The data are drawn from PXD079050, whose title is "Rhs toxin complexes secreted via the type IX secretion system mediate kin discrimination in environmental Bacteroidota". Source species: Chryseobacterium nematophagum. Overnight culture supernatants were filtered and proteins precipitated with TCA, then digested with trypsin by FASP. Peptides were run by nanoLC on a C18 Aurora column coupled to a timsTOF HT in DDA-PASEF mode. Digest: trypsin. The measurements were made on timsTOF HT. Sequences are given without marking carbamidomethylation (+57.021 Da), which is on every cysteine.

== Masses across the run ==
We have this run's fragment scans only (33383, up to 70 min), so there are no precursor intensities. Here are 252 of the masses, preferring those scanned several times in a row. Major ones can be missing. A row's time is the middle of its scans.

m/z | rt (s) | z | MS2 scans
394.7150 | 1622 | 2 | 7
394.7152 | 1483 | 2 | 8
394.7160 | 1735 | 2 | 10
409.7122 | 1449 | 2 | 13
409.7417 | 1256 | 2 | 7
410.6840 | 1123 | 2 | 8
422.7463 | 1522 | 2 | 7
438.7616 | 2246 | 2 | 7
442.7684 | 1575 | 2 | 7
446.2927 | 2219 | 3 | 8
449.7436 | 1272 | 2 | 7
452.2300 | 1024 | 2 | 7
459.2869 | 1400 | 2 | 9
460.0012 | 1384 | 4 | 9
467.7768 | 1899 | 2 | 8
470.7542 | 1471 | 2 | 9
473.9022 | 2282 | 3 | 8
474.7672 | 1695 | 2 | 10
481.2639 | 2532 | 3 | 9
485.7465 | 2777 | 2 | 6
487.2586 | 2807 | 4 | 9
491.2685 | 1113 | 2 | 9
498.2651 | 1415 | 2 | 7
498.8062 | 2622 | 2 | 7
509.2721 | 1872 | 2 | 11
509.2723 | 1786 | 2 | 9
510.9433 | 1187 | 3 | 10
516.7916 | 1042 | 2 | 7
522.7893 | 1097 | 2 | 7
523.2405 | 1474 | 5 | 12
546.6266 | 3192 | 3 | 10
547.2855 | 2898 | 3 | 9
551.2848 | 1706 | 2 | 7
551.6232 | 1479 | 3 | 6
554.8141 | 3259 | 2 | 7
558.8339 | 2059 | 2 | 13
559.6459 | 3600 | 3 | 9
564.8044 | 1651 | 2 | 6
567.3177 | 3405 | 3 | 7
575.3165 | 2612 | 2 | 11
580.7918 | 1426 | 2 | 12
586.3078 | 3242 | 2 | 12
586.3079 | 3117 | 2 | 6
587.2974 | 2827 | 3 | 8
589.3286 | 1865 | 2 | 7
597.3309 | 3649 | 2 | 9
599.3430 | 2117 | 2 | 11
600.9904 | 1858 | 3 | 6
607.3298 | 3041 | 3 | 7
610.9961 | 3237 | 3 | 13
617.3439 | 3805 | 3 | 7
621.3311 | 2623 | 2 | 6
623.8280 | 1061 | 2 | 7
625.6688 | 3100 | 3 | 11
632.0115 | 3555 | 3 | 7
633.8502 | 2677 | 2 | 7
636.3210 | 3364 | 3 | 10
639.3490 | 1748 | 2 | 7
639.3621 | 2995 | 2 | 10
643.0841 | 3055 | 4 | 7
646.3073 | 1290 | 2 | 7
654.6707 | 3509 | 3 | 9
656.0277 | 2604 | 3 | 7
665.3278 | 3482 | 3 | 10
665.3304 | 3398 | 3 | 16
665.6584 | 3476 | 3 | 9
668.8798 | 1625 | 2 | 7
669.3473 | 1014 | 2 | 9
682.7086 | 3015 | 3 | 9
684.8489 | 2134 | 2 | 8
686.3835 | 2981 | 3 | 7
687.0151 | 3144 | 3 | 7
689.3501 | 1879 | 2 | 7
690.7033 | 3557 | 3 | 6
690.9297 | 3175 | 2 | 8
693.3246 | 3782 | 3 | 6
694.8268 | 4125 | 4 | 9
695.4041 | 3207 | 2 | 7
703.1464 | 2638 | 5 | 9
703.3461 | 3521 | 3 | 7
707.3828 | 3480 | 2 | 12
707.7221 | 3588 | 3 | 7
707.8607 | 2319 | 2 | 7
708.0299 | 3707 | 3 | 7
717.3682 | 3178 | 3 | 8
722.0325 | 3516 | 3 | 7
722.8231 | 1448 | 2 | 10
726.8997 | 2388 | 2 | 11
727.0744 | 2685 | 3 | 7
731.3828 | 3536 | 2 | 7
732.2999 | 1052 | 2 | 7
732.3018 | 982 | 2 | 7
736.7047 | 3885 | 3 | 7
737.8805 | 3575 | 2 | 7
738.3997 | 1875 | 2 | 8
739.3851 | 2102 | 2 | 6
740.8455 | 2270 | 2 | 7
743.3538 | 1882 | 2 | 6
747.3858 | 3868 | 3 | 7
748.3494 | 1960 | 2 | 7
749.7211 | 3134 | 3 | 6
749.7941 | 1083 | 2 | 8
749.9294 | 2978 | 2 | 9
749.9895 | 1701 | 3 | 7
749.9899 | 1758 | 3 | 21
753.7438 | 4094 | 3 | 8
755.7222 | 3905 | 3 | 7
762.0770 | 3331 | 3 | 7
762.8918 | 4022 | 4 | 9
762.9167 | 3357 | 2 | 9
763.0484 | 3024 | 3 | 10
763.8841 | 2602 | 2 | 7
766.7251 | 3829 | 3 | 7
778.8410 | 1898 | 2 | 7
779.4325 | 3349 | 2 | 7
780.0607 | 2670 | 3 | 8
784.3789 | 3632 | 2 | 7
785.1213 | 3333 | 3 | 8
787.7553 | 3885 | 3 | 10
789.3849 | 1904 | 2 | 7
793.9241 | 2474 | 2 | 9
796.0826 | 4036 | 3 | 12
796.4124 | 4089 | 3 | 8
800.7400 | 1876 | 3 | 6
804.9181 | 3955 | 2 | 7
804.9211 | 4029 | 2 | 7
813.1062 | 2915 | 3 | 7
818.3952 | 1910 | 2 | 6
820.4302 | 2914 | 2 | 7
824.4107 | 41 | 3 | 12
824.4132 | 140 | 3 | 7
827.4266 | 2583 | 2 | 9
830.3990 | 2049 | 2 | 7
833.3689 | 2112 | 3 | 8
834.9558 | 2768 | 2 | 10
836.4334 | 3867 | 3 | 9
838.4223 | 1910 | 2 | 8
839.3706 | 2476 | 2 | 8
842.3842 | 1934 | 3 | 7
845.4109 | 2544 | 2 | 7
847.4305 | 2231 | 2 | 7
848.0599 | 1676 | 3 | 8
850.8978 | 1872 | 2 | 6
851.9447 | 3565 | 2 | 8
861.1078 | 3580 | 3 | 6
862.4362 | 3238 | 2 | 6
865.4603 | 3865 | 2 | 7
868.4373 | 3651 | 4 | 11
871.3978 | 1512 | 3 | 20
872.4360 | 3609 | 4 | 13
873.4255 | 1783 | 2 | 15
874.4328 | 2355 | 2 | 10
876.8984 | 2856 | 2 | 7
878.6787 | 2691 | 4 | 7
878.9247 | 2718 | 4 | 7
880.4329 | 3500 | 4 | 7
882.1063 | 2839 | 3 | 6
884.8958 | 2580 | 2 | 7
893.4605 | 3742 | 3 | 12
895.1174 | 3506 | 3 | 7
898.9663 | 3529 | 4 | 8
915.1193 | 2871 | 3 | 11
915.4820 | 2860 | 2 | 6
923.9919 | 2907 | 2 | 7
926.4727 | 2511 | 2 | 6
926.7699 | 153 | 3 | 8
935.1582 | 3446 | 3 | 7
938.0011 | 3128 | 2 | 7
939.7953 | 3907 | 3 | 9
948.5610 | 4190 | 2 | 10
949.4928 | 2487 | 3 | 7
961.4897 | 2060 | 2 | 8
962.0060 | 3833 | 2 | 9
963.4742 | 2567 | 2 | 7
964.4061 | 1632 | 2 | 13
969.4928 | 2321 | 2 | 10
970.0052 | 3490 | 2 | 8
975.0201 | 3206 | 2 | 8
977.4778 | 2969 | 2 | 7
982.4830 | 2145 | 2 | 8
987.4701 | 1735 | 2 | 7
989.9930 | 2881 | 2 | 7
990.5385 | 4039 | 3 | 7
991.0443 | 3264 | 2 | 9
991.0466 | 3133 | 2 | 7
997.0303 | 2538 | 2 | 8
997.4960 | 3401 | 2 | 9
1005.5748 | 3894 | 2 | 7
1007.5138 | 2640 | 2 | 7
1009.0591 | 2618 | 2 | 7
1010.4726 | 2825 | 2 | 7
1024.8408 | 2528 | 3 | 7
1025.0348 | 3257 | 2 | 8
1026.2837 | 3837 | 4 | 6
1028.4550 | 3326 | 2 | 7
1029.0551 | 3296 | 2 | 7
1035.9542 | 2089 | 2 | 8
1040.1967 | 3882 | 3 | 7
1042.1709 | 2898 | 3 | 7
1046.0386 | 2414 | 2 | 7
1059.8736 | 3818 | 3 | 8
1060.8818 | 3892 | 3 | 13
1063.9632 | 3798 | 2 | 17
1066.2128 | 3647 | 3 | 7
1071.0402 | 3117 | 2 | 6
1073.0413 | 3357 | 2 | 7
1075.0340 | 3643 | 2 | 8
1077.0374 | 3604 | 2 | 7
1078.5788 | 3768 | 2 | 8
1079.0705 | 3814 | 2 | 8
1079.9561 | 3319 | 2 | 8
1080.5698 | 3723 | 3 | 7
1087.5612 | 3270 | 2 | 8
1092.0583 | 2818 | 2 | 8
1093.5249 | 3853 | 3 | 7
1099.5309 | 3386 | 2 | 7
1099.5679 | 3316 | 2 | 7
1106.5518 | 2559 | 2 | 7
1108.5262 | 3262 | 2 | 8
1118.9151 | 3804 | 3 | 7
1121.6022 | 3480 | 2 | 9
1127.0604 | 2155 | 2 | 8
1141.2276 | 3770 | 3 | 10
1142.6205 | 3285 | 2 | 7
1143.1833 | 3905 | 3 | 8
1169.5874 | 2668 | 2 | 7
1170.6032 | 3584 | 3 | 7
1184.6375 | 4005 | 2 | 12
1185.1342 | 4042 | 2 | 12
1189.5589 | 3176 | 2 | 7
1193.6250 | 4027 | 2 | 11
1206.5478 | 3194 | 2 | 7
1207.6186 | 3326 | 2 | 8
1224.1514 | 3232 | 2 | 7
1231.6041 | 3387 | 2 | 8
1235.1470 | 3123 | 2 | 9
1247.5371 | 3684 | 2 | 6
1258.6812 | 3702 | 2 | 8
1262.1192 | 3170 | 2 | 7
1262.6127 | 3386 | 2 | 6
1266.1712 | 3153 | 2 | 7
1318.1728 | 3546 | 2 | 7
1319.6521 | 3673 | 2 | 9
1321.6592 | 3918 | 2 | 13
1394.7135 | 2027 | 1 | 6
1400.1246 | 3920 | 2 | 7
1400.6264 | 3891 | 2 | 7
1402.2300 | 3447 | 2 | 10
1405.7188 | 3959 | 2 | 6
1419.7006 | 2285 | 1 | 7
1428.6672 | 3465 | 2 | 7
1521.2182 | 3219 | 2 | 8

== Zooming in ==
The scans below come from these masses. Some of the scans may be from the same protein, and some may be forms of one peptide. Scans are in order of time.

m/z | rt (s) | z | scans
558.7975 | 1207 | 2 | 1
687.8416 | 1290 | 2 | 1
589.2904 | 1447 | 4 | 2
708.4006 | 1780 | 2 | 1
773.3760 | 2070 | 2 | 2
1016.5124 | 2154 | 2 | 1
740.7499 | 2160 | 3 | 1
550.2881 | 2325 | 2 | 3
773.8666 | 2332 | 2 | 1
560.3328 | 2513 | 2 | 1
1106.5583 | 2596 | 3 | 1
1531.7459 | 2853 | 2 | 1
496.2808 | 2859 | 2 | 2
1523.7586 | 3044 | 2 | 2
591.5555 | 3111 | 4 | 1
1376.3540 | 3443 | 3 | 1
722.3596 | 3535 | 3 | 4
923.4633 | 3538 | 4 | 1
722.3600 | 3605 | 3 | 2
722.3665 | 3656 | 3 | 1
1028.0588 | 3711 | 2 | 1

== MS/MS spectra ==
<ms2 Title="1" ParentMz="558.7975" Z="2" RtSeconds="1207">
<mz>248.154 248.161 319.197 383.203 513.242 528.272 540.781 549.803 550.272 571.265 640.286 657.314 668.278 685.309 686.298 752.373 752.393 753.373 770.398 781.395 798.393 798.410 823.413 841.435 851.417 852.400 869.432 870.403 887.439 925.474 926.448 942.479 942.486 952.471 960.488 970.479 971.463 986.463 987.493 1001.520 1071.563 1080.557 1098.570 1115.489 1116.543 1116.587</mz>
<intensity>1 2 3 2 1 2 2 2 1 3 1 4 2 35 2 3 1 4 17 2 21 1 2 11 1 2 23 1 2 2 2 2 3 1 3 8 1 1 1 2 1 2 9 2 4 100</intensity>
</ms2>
Ions assigned: 248.161 = y2 | 319.197 = y3 | 383.203 = b3 | 571.265 = b5 | 657.314 = a6 | 668.278 = b6-17 | 685.309 = b6 | 770.398 = a7 | 798.393 = b7 | 841.435 = a8 | 851.417 = b8-18 | 852.400 = b8-17 | 869.432 = b8 | 942.479 = y9-18 | 952.471 = b9-18 | 960.488 = y9 | 970.479 = b9 | 1116.587 = p
Possible peptides:
1) RPEMGNIATK - 99%
From: UDP-N-acetylmuramoyl-L-alanyl-D-glutamate--2,6-diaminopimelate ligase (murE, A0A3M7LD83)

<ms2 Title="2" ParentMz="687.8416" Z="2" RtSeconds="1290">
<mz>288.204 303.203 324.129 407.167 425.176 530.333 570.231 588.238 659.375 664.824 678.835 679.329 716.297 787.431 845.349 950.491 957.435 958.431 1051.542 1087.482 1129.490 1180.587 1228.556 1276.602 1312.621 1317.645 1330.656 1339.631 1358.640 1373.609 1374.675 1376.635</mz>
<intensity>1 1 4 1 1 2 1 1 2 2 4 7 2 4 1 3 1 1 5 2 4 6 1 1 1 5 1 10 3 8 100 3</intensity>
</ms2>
Ions assigned: 303.203 = y3 | 324.129 = b3 | 407.167 = b4-18 | 425.176 = b4 | 530.333 = y5 | 570.231 = b5-18 | 588.238 = b5 | 659.375 = y6 | 678.835 = p-18^2+ | 679.329 = p-17^2+ | 716.297 = b6 | 787.431 = y7 | 845.349 = b7 | 950.491 = y8 | 958.431 = b8 | 1051.542 = y9 | 1129.490 = b10 | 1180.587 = y10 | 1228.556 = b11 | 1317.645 = y11
Possible peptides:
1) GHETYQEINGVK - 99%
From: UDP-N-acetylmuramoyl-L-alanyl-D-glutamate--2,6-diaminopimelate ligase (murE, A0A3M7LD83)

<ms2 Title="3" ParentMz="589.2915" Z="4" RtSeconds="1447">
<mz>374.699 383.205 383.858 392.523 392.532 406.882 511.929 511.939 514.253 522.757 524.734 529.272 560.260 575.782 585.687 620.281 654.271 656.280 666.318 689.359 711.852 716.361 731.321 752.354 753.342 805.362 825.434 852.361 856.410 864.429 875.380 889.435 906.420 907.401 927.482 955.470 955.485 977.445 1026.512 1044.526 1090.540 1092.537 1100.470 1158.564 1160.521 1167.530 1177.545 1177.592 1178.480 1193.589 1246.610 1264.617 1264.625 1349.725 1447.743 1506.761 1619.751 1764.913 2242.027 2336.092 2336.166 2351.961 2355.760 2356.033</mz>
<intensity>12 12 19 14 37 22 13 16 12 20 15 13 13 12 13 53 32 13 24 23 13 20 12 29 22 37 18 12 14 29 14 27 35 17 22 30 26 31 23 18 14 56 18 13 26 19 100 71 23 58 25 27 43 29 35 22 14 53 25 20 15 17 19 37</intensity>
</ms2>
Ions assigned: 620.281 = y5 | 689.359 = b12^2+ | 716.361 = b13-17^2+ | 731.321 = y6-17 | 805.362 = y7 | 856.410 = b7 | 906.420 = y8 | 927.482 = a8 | 955.485 = b8 | 977.445 = y9 | 1090.540 = y10 | 1092.537 = b9 | 1193.589 = b10 | 1246.610 = b11-18 | 1264.625 = b11
Possible peptides:
1) RREGMEPVHTAIATGQGCEVR - 90%
From: CHAP domain-containing protein (D1632_15870, A0A3M7L8V7)

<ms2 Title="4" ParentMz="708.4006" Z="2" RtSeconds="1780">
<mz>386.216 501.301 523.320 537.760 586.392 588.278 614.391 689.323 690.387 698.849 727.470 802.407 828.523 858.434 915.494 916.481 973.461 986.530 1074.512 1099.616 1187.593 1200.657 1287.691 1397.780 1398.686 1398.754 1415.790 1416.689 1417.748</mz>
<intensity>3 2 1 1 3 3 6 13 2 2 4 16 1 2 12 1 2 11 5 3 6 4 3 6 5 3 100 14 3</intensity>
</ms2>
Ions assigned: 386.216 = y3 | 501.301 = b5 | 586.392 = a6 | 588.278 = y5 | 614.391 = b6 | 689.323 = y6 | 727.470 = b7 | 802.407 = y7 | 828.523 = b8 | 915.494 = y8 | 986.530 = y9 | 1099.616 = y10 | 1200.657 = y11 | 1287.691 = y12 | 1415.790 = p
Possible peptides:
1) KSTLAIITSDNPR - 99%
From: UDP-N-acetylmuramoyl-L-alanyl-D-glutamate--2,6-diaminopimelate ligase (murE, A0A3M7LD83)

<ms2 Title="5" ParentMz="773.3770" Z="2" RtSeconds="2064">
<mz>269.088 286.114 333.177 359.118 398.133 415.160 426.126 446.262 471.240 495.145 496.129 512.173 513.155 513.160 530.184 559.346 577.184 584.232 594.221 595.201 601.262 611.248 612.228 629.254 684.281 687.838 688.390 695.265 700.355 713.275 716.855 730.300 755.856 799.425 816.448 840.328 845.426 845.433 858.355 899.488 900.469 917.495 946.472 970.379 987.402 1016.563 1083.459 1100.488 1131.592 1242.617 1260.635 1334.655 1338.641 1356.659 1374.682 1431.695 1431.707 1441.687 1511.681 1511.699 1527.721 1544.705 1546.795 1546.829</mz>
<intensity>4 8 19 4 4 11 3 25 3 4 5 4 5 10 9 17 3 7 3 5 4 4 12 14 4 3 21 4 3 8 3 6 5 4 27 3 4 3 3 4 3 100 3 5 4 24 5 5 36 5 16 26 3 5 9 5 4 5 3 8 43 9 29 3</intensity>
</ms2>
Ions assigned: 269.088 = b3-17 | 286.114 = b3 | 333.177 = y3 | 359.118 = int(NED) | 398.133 = b4-17 | 415.160 = b4 | 446.262 = y4 | 512.173 = b5-18 | 513.160 = b5-17 | 530.184 = b5 | 559.346 = y5 | 601.262 = a6 | 611.248 = b6-18 | 612.228 = b6-17 | 629.254 = b6 | 687.838 = y12^2+ | 688.390 = y6 | 713.275 = b7-17 | 730.300 = b7 | 799.425 = y7-17 | 816.448 = y7 | 858.355 = b8 | 899.488 = y8-18 | 900.469 = y8-17 | 917.495 = y8 | 970.379 = b9-17 | 987.402 = b9 | 1016.563 = y9 | 1083.459 = b10-17 | 1100.488 = b10 | 1131.592 = y10 | 1242.617 = y11-18 | 1260.635 = y11 | 1356.659 = y12-18 | 1374.682 = y12 | 1431.695 = y13
Possible peptides:
1) NGNEDVTQEIIDAK - 99%
From: Uncharacterized protein (D1632_06175, A0A3M7LB10)

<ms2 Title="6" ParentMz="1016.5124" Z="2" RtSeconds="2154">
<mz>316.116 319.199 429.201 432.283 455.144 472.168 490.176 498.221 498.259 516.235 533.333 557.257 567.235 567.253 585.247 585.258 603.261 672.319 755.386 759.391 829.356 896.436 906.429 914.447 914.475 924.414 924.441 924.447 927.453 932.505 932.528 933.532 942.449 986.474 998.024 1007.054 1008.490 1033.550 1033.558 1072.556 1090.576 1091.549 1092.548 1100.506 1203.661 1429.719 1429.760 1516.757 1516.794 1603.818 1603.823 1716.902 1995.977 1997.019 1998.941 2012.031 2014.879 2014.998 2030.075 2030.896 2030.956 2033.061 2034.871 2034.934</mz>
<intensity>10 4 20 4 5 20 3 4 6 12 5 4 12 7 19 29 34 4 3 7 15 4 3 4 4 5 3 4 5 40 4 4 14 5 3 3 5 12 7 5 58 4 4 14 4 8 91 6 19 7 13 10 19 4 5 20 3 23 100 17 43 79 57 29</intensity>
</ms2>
Ions assigned: 316.116 = b3 | 319.199 = y3 | 429.201 = b4 | 432.283 = y4 | 498.221 = b5-18 | 498.259 = int(PEIGT) | 516.235 = b5 | 533.333 = y5 | 585.247 = b6-18 | 603.261 = b6 | 829.356 = b8 | 914.447 = a9 | 914.475 = y18-18^2+ | 924.441 = b9-18 | 932.505 = y9 | 942.449 = b9 | 1033.550 = y10 | 1072.556 = y11-18 | 1090.576 = y11 | 1100.506 = b11 | 1203.661 = y12 | 1429.760 = y14 | 1516.794 = y15 | 1603.818 = y16 | 1716.902 = y17
Possible peptides:
1) ADEISSPEIGTPNSTTLTAK - 99%
From: CHAP domain-containing protein (D1632_15870, A0A3M7L8V7)

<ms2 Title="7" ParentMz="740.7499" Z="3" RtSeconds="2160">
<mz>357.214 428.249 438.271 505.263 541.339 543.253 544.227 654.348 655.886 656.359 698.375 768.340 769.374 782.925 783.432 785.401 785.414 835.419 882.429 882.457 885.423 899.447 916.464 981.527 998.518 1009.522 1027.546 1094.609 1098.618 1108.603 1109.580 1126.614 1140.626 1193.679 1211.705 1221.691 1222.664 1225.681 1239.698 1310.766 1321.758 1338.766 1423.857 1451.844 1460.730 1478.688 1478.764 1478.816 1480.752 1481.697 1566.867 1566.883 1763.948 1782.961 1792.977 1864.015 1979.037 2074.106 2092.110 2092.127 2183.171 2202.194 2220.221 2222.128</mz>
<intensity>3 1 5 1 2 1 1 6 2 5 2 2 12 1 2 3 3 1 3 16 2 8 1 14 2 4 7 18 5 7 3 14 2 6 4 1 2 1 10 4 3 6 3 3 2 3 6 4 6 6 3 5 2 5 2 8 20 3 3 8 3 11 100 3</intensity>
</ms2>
Ions assigned: nothing assigned
Possible peptides: not identified

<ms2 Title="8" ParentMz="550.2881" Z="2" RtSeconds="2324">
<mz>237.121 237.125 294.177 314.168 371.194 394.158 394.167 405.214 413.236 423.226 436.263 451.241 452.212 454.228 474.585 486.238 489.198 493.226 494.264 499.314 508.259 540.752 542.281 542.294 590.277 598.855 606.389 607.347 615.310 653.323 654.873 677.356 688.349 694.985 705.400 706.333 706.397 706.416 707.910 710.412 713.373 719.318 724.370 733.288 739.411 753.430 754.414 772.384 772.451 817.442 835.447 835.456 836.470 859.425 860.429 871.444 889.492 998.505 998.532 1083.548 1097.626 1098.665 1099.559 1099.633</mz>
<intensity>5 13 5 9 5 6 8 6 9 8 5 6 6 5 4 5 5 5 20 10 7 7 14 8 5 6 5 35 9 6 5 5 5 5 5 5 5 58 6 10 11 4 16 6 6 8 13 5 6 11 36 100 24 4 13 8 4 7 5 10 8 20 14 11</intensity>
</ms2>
Ions assigned: 237.125 = a2 | 294.177 = y2 | 394.158 = b3 | 405.214 = y3-18 | 423.226 = y3 | 493.226 = b4 | 494.264 = y4 | 607.347 = y5 | 677.356 = b6 | 706.416 = y6 | 817.442 = y7-18 | 835.456 = y7 | 998.532 = y8
Possible peptides:
1) TYEVIAEFK - 99%
From: Uncharacterized protein (D1632_06175, A0A3M7LB10)

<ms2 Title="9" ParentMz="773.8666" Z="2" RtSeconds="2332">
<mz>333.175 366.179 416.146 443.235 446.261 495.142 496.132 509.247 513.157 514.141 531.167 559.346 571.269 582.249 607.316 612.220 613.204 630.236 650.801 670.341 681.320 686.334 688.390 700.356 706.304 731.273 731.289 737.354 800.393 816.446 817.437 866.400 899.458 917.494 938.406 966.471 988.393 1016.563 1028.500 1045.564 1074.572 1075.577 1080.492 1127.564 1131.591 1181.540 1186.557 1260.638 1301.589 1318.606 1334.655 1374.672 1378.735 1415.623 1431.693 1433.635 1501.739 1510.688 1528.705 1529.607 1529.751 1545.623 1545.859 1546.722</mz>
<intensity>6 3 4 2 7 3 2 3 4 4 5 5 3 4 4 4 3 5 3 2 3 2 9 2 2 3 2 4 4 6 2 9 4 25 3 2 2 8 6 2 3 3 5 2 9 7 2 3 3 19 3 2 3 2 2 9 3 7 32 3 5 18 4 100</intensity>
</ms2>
Relative to scan 5, the neutral mass is about 0.98 Da heavier. Shared peaks include that scan's y6, y7, y8, y9, y10, y11, y12 and y13. Shifted by that mass: scan 5's b4 to 416.146, b5 to 531.167, b6 to 630.236, b7 to 731.289, b9 to 988.393.
Ions assigned: 333.175 = y3 | 416.146 = b4 | 446.261 = y4 | 513.157 = b5-18 | 514.141 = b5-17 | 531.167 = b5 | 559.346 = y5 | 612.220 = b6-18 | 613.204 = b6-17 | 630.236 = b6 | 688.390 = y6 | 731.289 = b7 | 816.446 = y7 | 917.494 = y8 | 988.393 = b9 | 1016.563 = y9 | 1131.591 = y10 | 1260.638 = y11 | 1374.672 = y12 | 1431.693 = y13 | 1546.722 = p
Possible peptides:
1) N[Deamidated]GNEDVTQEIIDAK - 95%
From: Uncharacterized protein (D1632_06175, A0A3M7LB10)

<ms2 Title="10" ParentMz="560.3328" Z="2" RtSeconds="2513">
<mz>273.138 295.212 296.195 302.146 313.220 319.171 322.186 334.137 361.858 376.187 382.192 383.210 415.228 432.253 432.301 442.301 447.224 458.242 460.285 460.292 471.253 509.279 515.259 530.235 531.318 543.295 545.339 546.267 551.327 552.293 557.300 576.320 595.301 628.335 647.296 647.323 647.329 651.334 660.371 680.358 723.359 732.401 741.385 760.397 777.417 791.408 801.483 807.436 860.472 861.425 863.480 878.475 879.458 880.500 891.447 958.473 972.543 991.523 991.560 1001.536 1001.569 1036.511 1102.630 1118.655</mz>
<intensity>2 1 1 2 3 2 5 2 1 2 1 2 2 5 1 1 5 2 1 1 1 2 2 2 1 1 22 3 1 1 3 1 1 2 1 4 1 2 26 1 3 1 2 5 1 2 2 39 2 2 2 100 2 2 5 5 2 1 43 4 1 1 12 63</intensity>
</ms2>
Ions assigned: 295.212 = b3-18 | 296.195 = b3-17 | 302.146 = y3-17 | 313.220 = b3 | 319.171 = y3 | 334.137 = int(AFD) | 376.187 = int(FDL) | 415.228 = y4-17 | 432.253 = y4 | 447.224 = int(LAFD) | 460.292 = b4 | 545.339 = y5 | 551.327 = p-18^2+ | 557.300 = b5-18 | 660.371 = y6 | 801.483 = b7 | 807.436 = y7 | 860.472 = y8-18 | 878.475 = y8 | 991.560 = y9
Possible peptides:
1) KLAFDLLSGR - 99%
From: CHAP domain-containing protein (D1632_15870, A0A3M7L8V7)

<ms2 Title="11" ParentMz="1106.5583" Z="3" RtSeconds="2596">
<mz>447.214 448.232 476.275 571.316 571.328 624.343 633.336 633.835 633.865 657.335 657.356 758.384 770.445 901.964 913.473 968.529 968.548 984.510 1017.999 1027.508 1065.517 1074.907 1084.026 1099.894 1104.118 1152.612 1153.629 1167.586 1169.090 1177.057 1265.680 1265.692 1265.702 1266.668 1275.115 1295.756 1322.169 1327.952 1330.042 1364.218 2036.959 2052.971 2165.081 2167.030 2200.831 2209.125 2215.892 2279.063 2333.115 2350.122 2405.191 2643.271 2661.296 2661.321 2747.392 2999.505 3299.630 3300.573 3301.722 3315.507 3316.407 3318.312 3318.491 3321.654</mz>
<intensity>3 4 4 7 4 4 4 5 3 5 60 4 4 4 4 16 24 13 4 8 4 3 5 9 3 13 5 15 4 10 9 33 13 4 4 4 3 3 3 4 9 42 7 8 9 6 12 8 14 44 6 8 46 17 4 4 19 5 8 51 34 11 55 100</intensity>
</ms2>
Ions assigned: 447.214 = y4 | 448.232 = b9-18^2+ | 571.316 = b5 | 624.343 = b13-18^2+ | 633.336 = b13^2+ | 633.835 = b13^2+ M+1 | 657.356 = y6 | 758.384 = y16^2+ | 770.445 = y7 | 901.964 = b17^2+ | 913.473 = b9 | 968.548 = y9 | 984.510 = b10 | 1017.999 = y20-18^2+ | 1152.612 = b12 | 1153.629 = y12 | 1167.586 = y23^2+ | 1265.680 = b13 | 1322.169 = b27-18^2+ | 2036.959 = b19 | 2052.971 = y20 | 2279.063 = b23 | 2333.115 = b24-17 | 2350.122 = b24 | 2405.191 = y24 | 2643.271 = b27-18 | 2661.296 = b27 | 2999.505 = b30
Possible peptides:
1) VRDISPGSTAPAIPYNYSM[Oxidation]GAGGAPTIPLQDGK - 90%
From: Uncharacterized protein (D1632_06175, A0A3M7LB10)

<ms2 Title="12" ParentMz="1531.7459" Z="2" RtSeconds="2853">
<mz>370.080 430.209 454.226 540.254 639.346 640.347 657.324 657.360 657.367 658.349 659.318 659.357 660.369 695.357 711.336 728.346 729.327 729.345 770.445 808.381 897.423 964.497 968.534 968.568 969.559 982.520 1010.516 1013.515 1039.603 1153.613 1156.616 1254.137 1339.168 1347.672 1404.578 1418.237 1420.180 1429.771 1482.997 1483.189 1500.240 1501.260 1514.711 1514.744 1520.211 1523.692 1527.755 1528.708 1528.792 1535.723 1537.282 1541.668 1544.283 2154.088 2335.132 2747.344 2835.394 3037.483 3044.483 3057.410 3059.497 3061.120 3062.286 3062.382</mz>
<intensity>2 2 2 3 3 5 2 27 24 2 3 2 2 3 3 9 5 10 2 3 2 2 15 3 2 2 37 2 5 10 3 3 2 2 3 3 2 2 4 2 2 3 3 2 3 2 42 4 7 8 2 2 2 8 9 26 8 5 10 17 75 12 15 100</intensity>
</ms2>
Against scan 11, the neutral mass is about 255.18 Da lighter. The peaks in common include scan 11's y6, y7, y9 and y12. Moved by the same mass: scan 11's b10 to 729.345 (b8 here), b12 to 897.423 (b10 here), b13 to 1010.516 (b11 here).
Ions assigned: 639.346 = y6-18 | 657.360 = y6 | 711.336 = b8-18 | 729.345 = b8 | 770.445 = y7 | 808.381 = b9-18 | 897.423 = b10 | 968.534 = y9 | 982.520 = a11 | 1010.516 = b11 | 1153.613 = y12 | 2747.344 = y28
Possible peptides:
1) DISPGSTAPAIPYNYSM[Oxidation]GAGGAPTIPLQDGK - 90%
From: Uncharacterized protein (D1632_06175, A0A3M7LB10)

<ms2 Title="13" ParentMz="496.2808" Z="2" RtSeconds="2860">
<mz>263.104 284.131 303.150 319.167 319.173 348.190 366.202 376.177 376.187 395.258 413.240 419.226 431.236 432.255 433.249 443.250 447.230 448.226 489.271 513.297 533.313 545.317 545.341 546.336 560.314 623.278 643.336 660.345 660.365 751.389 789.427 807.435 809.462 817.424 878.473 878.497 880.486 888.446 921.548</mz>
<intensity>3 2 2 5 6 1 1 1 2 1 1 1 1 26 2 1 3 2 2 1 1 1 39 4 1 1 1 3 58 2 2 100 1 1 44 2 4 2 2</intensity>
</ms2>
Compared with scan 10, the neutral mass is about 128.10 Da lighter. Recurring here: scan 10's y3, y4, y5, y6, y7 and y8.
Ions assigned: 263.104 = int(FD) | 319.173 = y3 | 376.187 = int(FDL) | 419.226 = a4 | 432.255 = y4 | 447.230 = b4 | 489.271 = int(FDLL) | 545.341 = y5 | 560.314 = b5 | 643.336 = y6-17 | 660.365 = y6 | 789.427 = y7-18 | 807.435 = y7 | 878.473 = y8
Possible peptides:
1) LAFDLLSGR - 99%
From: CHAP domain-containing protein (D1632_15870, A0A3M7L8V7)

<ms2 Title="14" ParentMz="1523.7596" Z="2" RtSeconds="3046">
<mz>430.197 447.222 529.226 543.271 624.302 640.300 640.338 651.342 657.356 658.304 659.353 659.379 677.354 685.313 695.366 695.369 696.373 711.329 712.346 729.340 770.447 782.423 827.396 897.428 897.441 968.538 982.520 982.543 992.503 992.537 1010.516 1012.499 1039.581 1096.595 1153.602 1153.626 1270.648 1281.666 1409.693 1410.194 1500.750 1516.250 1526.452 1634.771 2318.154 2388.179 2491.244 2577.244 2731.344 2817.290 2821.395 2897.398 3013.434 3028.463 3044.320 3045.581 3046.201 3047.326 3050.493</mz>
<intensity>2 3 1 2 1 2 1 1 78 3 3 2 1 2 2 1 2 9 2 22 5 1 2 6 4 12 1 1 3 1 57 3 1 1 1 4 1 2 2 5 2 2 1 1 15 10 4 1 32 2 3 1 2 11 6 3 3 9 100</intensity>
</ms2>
Against scan 12, this peptide measures about 15.97 Da lighter. The peaks in common include that scan's b8, b10, b11, y6, y7, y9 and y12. Moved by the same mass: scan 12's y28 to 2731.344.
Ions assigned: 430.197 = y4-17 | 447.222 = y4 | 543.271 = y5-17 | 640.300 = b7-18 | 640.338 = y6-17 | 657.356 = y6 | 658.304 = b7 | 711.329 = b8-18 | 729.340 = b8 | 770.447 = y7 | 897.428 = b10 | 968.538 = y9 | 982.520 = a11 | 992.503 = b11-18 | 1010.516 = b11 | 1039.581 = y10 | 1096.595 = y11 | 1153.626 = y12 | 1270.648 = b13 | 1281.666 = y14 | 1409.693 = y29^2+ | 1410.194 = y29^2+ M+1 | 1634.771 = b16 | 2318.154 = y23 | 2577.244 = y26 | 2731.344 = y28
Possible peptides:
1) DISPGSTAPAIPYNYSMGAGGAPTIPLQDGK - 99%
From: Uncharacterized protein (D1632_06175, A0A3M7LB10)

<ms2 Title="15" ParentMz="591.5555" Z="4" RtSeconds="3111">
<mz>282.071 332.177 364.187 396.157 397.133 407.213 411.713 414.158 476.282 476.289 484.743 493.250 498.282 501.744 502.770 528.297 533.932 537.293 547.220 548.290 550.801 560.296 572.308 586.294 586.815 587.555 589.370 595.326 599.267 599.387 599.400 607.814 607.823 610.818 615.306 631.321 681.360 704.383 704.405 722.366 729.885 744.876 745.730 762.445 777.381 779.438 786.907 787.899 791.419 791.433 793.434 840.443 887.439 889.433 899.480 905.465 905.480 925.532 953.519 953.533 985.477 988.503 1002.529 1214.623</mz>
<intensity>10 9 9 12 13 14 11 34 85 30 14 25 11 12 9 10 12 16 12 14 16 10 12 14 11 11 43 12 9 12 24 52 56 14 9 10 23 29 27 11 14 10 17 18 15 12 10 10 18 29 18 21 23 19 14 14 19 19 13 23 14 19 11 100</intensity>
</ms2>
Ions assigned: 364.187 = b6^2+ | 411.713 = b7-18^2+ | 476.282 = y4 | 493.250 = y9-17^2+ | 550.801 = b9^2+ | 589.370 = y5 | 607.823 = b10^2+ | 681.360 = b11^2+ | 704.383 = y6 | 729.885 = b12^2+ | 786.907 = b13^2+ | 791.419 = y7 | 840.443 = b7 | 905.465 = y8 | 925.532 = a8 | 953.519 = b8 | 1002.529 = y9 | 1214.623 = b10
Possible peptides:
1) AKNEHFLIFNFPNSDISLTR - 90%
From: Uncharacterized protein (D1632_06175, A0A3M7LB10)

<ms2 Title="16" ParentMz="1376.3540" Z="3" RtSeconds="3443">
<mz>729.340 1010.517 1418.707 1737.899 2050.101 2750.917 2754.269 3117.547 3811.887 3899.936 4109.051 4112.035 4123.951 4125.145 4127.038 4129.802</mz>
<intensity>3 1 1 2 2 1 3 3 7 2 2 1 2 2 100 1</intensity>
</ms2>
Against scan 14, the neutral mass is about 1080.54 Da heavier. The peaks in common include that scan's b8 and b11. Shifted by that mass: that scan's y6 to 1737.899 (y15 here), y28 to 3811.887 (y37 here).
Ions assigned: 729.340 = b8 | 1010.517 = b11 | 1737.899 = y15 | 3117.547 = y29 | 3811.887 = y37 | 4127.038 = p
Possible peptides:
1) DISPGSTAPAIPYNYSMGAGGAPTIPLQDGKTYEVIAEFK - 60%
From: Uncharacterized protein (D1632_06175, A0A3M7LB10), if the peptide is right

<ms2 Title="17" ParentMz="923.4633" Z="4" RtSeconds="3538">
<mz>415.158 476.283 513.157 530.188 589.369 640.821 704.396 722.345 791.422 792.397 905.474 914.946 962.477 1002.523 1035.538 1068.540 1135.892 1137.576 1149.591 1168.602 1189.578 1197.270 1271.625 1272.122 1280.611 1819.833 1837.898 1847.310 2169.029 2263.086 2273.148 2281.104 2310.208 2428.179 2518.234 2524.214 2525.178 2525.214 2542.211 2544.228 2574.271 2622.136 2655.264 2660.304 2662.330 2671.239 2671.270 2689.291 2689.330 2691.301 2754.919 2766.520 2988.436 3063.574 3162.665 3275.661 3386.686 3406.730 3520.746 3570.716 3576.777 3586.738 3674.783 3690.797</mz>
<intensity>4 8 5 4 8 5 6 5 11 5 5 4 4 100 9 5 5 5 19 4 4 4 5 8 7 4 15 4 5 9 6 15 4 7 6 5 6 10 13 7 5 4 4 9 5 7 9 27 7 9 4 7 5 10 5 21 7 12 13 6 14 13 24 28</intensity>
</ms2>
Relative to scan 15, the neutral mass is about 1327.63 Da heavier. Shared peaks include scan 15's y4, y5, y6, y7, y8 and y9. Moved by the same mass, divided by the ion's charge: scan 15's b8 to 2281.104 (b20 here), b10 to 2542.211 (b22 here), b10^2+ to 1271.625 (b22^2+ here).
Ions assigned: 415.158 = b4 | 476.283 = y4 | 513.157 = b5-17 | 530.188 = b5 | 589.369 = y5 | 704.396 = y6 | 791.422 = y7 | 905.474 = y8 | 1002.523 = y9 | 1135.892 = y29^3+ | 1137.576 = y19-18^2+ | 1149.591 = y10 | 1271.625 = b22^2+ | 1272.122 = b22^2+ M+1 | 2263.086 = b20-18 | 2281.104 = b20 | 2428.179 = b21 | 2524.214 = b22-18 | 2525.178 = b22-17 | 2525.214 = b22-18 M+1 | 2542.211 = b22 | 2574.271 = y22-17 | 2671.270 = b23-18 | 2689.291 = b23 | 3576.777 = y31 | 3690.797 = p
Possible peptides:
1) NGNEDVTQEIIDAKNEHFLIFNFPNSDISLTR - 90%
From: Uncharacterized protein (D1632_06175, A0A3M7LB10)

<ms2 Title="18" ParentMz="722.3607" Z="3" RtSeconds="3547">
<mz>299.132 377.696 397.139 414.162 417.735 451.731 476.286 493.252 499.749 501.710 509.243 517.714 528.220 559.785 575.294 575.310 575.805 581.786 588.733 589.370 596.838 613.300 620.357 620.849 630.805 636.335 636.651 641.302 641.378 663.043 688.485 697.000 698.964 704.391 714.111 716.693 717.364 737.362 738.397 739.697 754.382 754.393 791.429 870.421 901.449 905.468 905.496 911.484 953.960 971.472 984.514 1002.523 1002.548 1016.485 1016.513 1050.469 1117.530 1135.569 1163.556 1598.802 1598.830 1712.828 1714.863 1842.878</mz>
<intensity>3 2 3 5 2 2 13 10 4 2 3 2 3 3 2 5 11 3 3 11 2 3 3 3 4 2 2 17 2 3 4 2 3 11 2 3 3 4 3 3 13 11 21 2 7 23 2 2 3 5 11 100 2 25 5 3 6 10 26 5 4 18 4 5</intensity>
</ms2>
Against scan 15, the neutral mass is about 198.13 Da lighter. Shared peaks include scan 15's y4, y5, y6, y7, y8 and y9. Moved by the same mass, divided by the ion's charge: that scan's b10 to 1016.485 (b8 here), b12^2+ to 630.805 (b10^2+ here).
Ions assigned: 377.696 = b6^2+ | 414.162 = int(PNSD) | 476.286 = y4 | 493.252 = y9-17^2+ | 499.749 = b8-18^2+ | 528.220 = b4 | 575.294 = y10^2+ | 589.370 = y5 | 630.805 = b10^2+ | 641.302 = b5 | 704.391 = y6 | 716.693 = p-17^3+ | 737.362 = b6-17 | 754.382 = y13-17^2+ | 754.393 = b6 | 791.429 = y7 | 901.449 = b7 | 905.468 = y8 | 984.514 = y9-18 | 1002.523 = y9 | 1016.485 = b8 | 1163.556 = b9
Possible peptides:
1) NEHFLIFN[Deamidated]FPNSDISLTR - 99%
From: Uncharacterized protein (D1632_06175, A0A3M7LB10)

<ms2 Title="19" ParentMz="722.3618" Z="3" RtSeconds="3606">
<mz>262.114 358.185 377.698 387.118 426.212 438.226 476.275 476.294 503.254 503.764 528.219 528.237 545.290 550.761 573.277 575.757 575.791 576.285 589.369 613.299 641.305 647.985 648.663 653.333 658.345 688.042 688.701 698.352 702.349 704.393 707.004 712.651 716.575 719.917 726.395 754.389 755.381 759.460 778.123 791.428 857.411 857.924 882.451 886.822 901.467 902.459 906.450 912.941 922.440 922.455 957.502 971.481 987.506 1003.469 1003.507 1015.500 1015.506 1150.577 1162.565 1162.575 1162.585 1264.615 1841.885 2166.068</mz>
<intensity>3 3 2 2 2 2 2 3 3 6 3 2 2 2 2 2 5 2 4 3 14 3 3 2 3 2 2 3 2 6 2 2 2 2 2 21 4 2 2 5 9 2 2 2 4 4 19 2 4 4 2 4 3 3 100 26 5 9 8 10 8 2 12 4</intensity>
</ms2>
The same precursor as scan 18. A modification may sit on another residue here, which would move the fragments between the two sites. The peaks in common include that scan's b4, b5, b6, b6^2+, b7, y5, y6 and y7.
Ions assigned: 377.698 = b6^2+ | 528.219 = b4 | 573.277 = b9-17^2+ | 575.791 = y10^2+ | 589.369 = y5 | 641.305 = b5 | 704.393 = y6 | 726.395 = a6 | 754.389 = b6 | 791.428 = y7 | 901.467 = b7 | 906.450 = y8 | 987.506 = a8 | 1003.507 = y9 | 1015.500 = b8 | 1150.577 = y10 | 1162.565 = b9 | 1264.615 = y11
Possible peptides:
1) NEHFLIFNFPN[Deamidated]SDISLTR - 99%
From: Uncharacterized protein (D1632_06175, A0A3M7LB10)

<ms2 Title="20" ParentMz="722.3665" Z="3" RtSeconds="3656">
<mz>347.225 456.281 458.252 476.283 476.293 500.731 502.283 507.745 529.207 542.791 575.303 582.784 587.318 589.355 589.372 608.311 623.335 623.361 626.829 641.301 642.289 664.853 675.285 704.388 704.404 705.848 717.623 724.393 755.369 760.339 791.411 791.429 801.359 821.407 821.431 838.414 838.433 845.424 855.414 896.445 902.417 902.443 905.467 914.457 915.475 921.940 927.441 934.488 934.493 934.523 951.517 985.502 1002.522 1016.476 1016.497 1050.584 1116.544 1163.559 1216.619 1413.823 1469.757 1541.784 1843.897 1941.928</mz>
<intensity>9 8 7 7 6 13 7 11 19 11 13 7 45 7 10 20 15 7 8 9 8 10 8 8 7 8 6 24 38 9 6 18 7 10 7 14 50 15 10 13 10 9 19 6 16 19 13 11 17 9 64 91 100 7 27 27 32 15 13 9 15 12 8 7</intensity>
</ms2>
Same precursor as scan 19. A modification may sit on another residue here, which would move the fragments between the two sites. Recurring here: scan 19's y5, y6 and y7.
Ions assigned: 476.283 = y4 | 529.207 = b4 | 575.303 = y10^2+ | 589.372 = y5 | 642.289 = b5 | 704.388 = y6 | 705.848 = y12^2+ | 755.369 = b6 | 791.429 = y7 | 902.443 = b7 | 905.467 = y8 | 985.502 = y9-17 | 1002.522 = y9 | 1016.476 = b8 | 1163.559 = b9
Possible peptides:
1) N[Deamidated]EHFLIFNFPNSDISLTR - 95%
From: Uncharacterized protein (D1632_06175, A0A3M7LB10)

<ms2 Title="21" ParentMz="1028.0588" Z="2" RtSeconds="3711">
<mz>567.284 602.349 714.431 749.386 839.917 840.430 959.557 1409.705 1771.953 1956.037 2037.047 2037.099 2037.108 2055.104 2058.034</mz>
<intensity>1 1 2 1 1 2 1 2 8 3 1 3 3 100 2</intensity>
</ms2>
Ions assigned: 567.284 = b6 | 749.386 = b8-18 | 959.557 = y8 | 1771.953 = y16 | 1956.037 = y18 | 2055.104 = p
Possible peptides:
1) VPSPGESITEVEIATWLVK - 90%
From: Dihydrolipoyllysine-residue succinyltransferase component of 2-oxoglutarate dehydrogenase complex (D1632_12020, A0A3M7L6J6)

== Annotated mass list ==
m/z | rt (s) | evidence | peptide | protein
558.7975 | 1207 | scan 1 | RPEMGNIATK | murE
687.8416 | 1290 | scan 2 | GHETYQEINGVK | murE
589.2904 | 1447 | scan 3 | RREGMEPVHTAIATGQGCEVR | CHAP domain-containing protein (A0A3M7L8V7)
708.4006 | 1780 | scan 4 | KSTLAIITSDNPR | murE
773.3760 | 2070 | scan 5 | NGNEDVTQEIIDAK | Uncharacterized protein (A0A3M7LB10)
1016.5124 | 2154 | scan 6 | ADEISSPEIGTPNSTTLTAK | CHAP domain-containing protein (A0A3M7L8V7)
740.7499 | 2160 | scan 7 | unlabelled | -
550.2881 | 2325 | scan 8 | TYEVIAEFK | Uncharacterized protein (A0A3M7LB10)
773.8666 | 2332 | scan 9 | N[Deamidated]GNEDVTQEIIDAK | Uncharacterized protein (A0A3M7LB10)
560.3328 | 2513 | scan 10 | KLAFDLLSGR | CHAP domain-containing protein (A0A3M7L8V7)
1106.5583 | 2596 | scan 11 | VRDISPGSTAPAIPYNYSM[Oxidation]GAGGAPTIPLQDGK | Uncharacterized protein (A0A3M7LB10)
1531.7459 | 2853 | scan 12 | DISPGSTAPAIPYNYSM[Oxidation]GAGGAPTIPLQDGK | Uncharacterized protein (A0A3M7LB10)
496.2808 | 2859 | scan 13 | LAFDLLSGR | CHAP domain-containing protein (A0A3M7L8V7)
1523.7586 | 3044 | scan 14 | DISPGSTAPAIPYNYSMGAGGAPTIPLQDGK | Uncharacterized protein (A0A3M7LB10)
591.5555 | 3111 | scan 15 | AKNEHFLIFNFPNSDISLTR | Uncharacterized protein (A0A3M7LB10)
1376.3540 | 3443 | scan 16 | DISPGSTAPAIPYNYSMGAGGAPTIPLQDGKTYEVIAEFK (uncertain) | Uncharacterized protein (A0A3M7LB10), if the peptide is right
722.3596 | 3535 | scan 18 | NEHFLIFN[Deamidated]FPNSDISLTR | Uncharacterized protein (A0A3M7LB10)
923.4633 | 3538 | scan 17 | NGNEDVTQEIIDAKNEHFLIFNFPNSDISLTR | Uncharacterized protein (A0A3M7LB10)
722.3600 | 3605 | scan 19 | NEHFLIFNFPN[Deamidated]SDISLTR | Uncharacterized protein (A0A3M7LB10)
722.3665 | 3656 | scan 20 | N[Deamidated]EHFLIFNFPNSDISLTR | Uncharacterized protein (A0A3M7LB10)
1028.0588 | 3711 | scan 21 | VPSPGESITEVEIATWLVK | Dihydrolipoyllysine-residue succinyltransferase component of 2-oxoglutarate dehydrogenase complex (A0A3M7L6J6)

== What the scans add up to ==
- Scans 1, 2 and 4: 3 peptides of UDP-N-acetylmuramoyl-L-alanyl-D-glutamate--2,6-diaminopimelate ligase (murE, A0A3M7LD83). These scans cover residues 383-405 and 457-468 of its 486 residues.
- Scans 3, 6, 10 and 13: 4 peptides of CHAP domain-containing protein (D1632_15870, A0A3M7L8V7). These scans cover residues 28-47, 72-81 and 146-166 of its 219 residues.
- Scans 5, 8, 9, 11, 12, 14, 15, 17, 18, 19 and 20: 7 peptides of Uncharacterized protein (D1632_06175, A0A3M7LB10). These scans cover residues 48-121 of its 198 residues. Scan 16 may belong here too.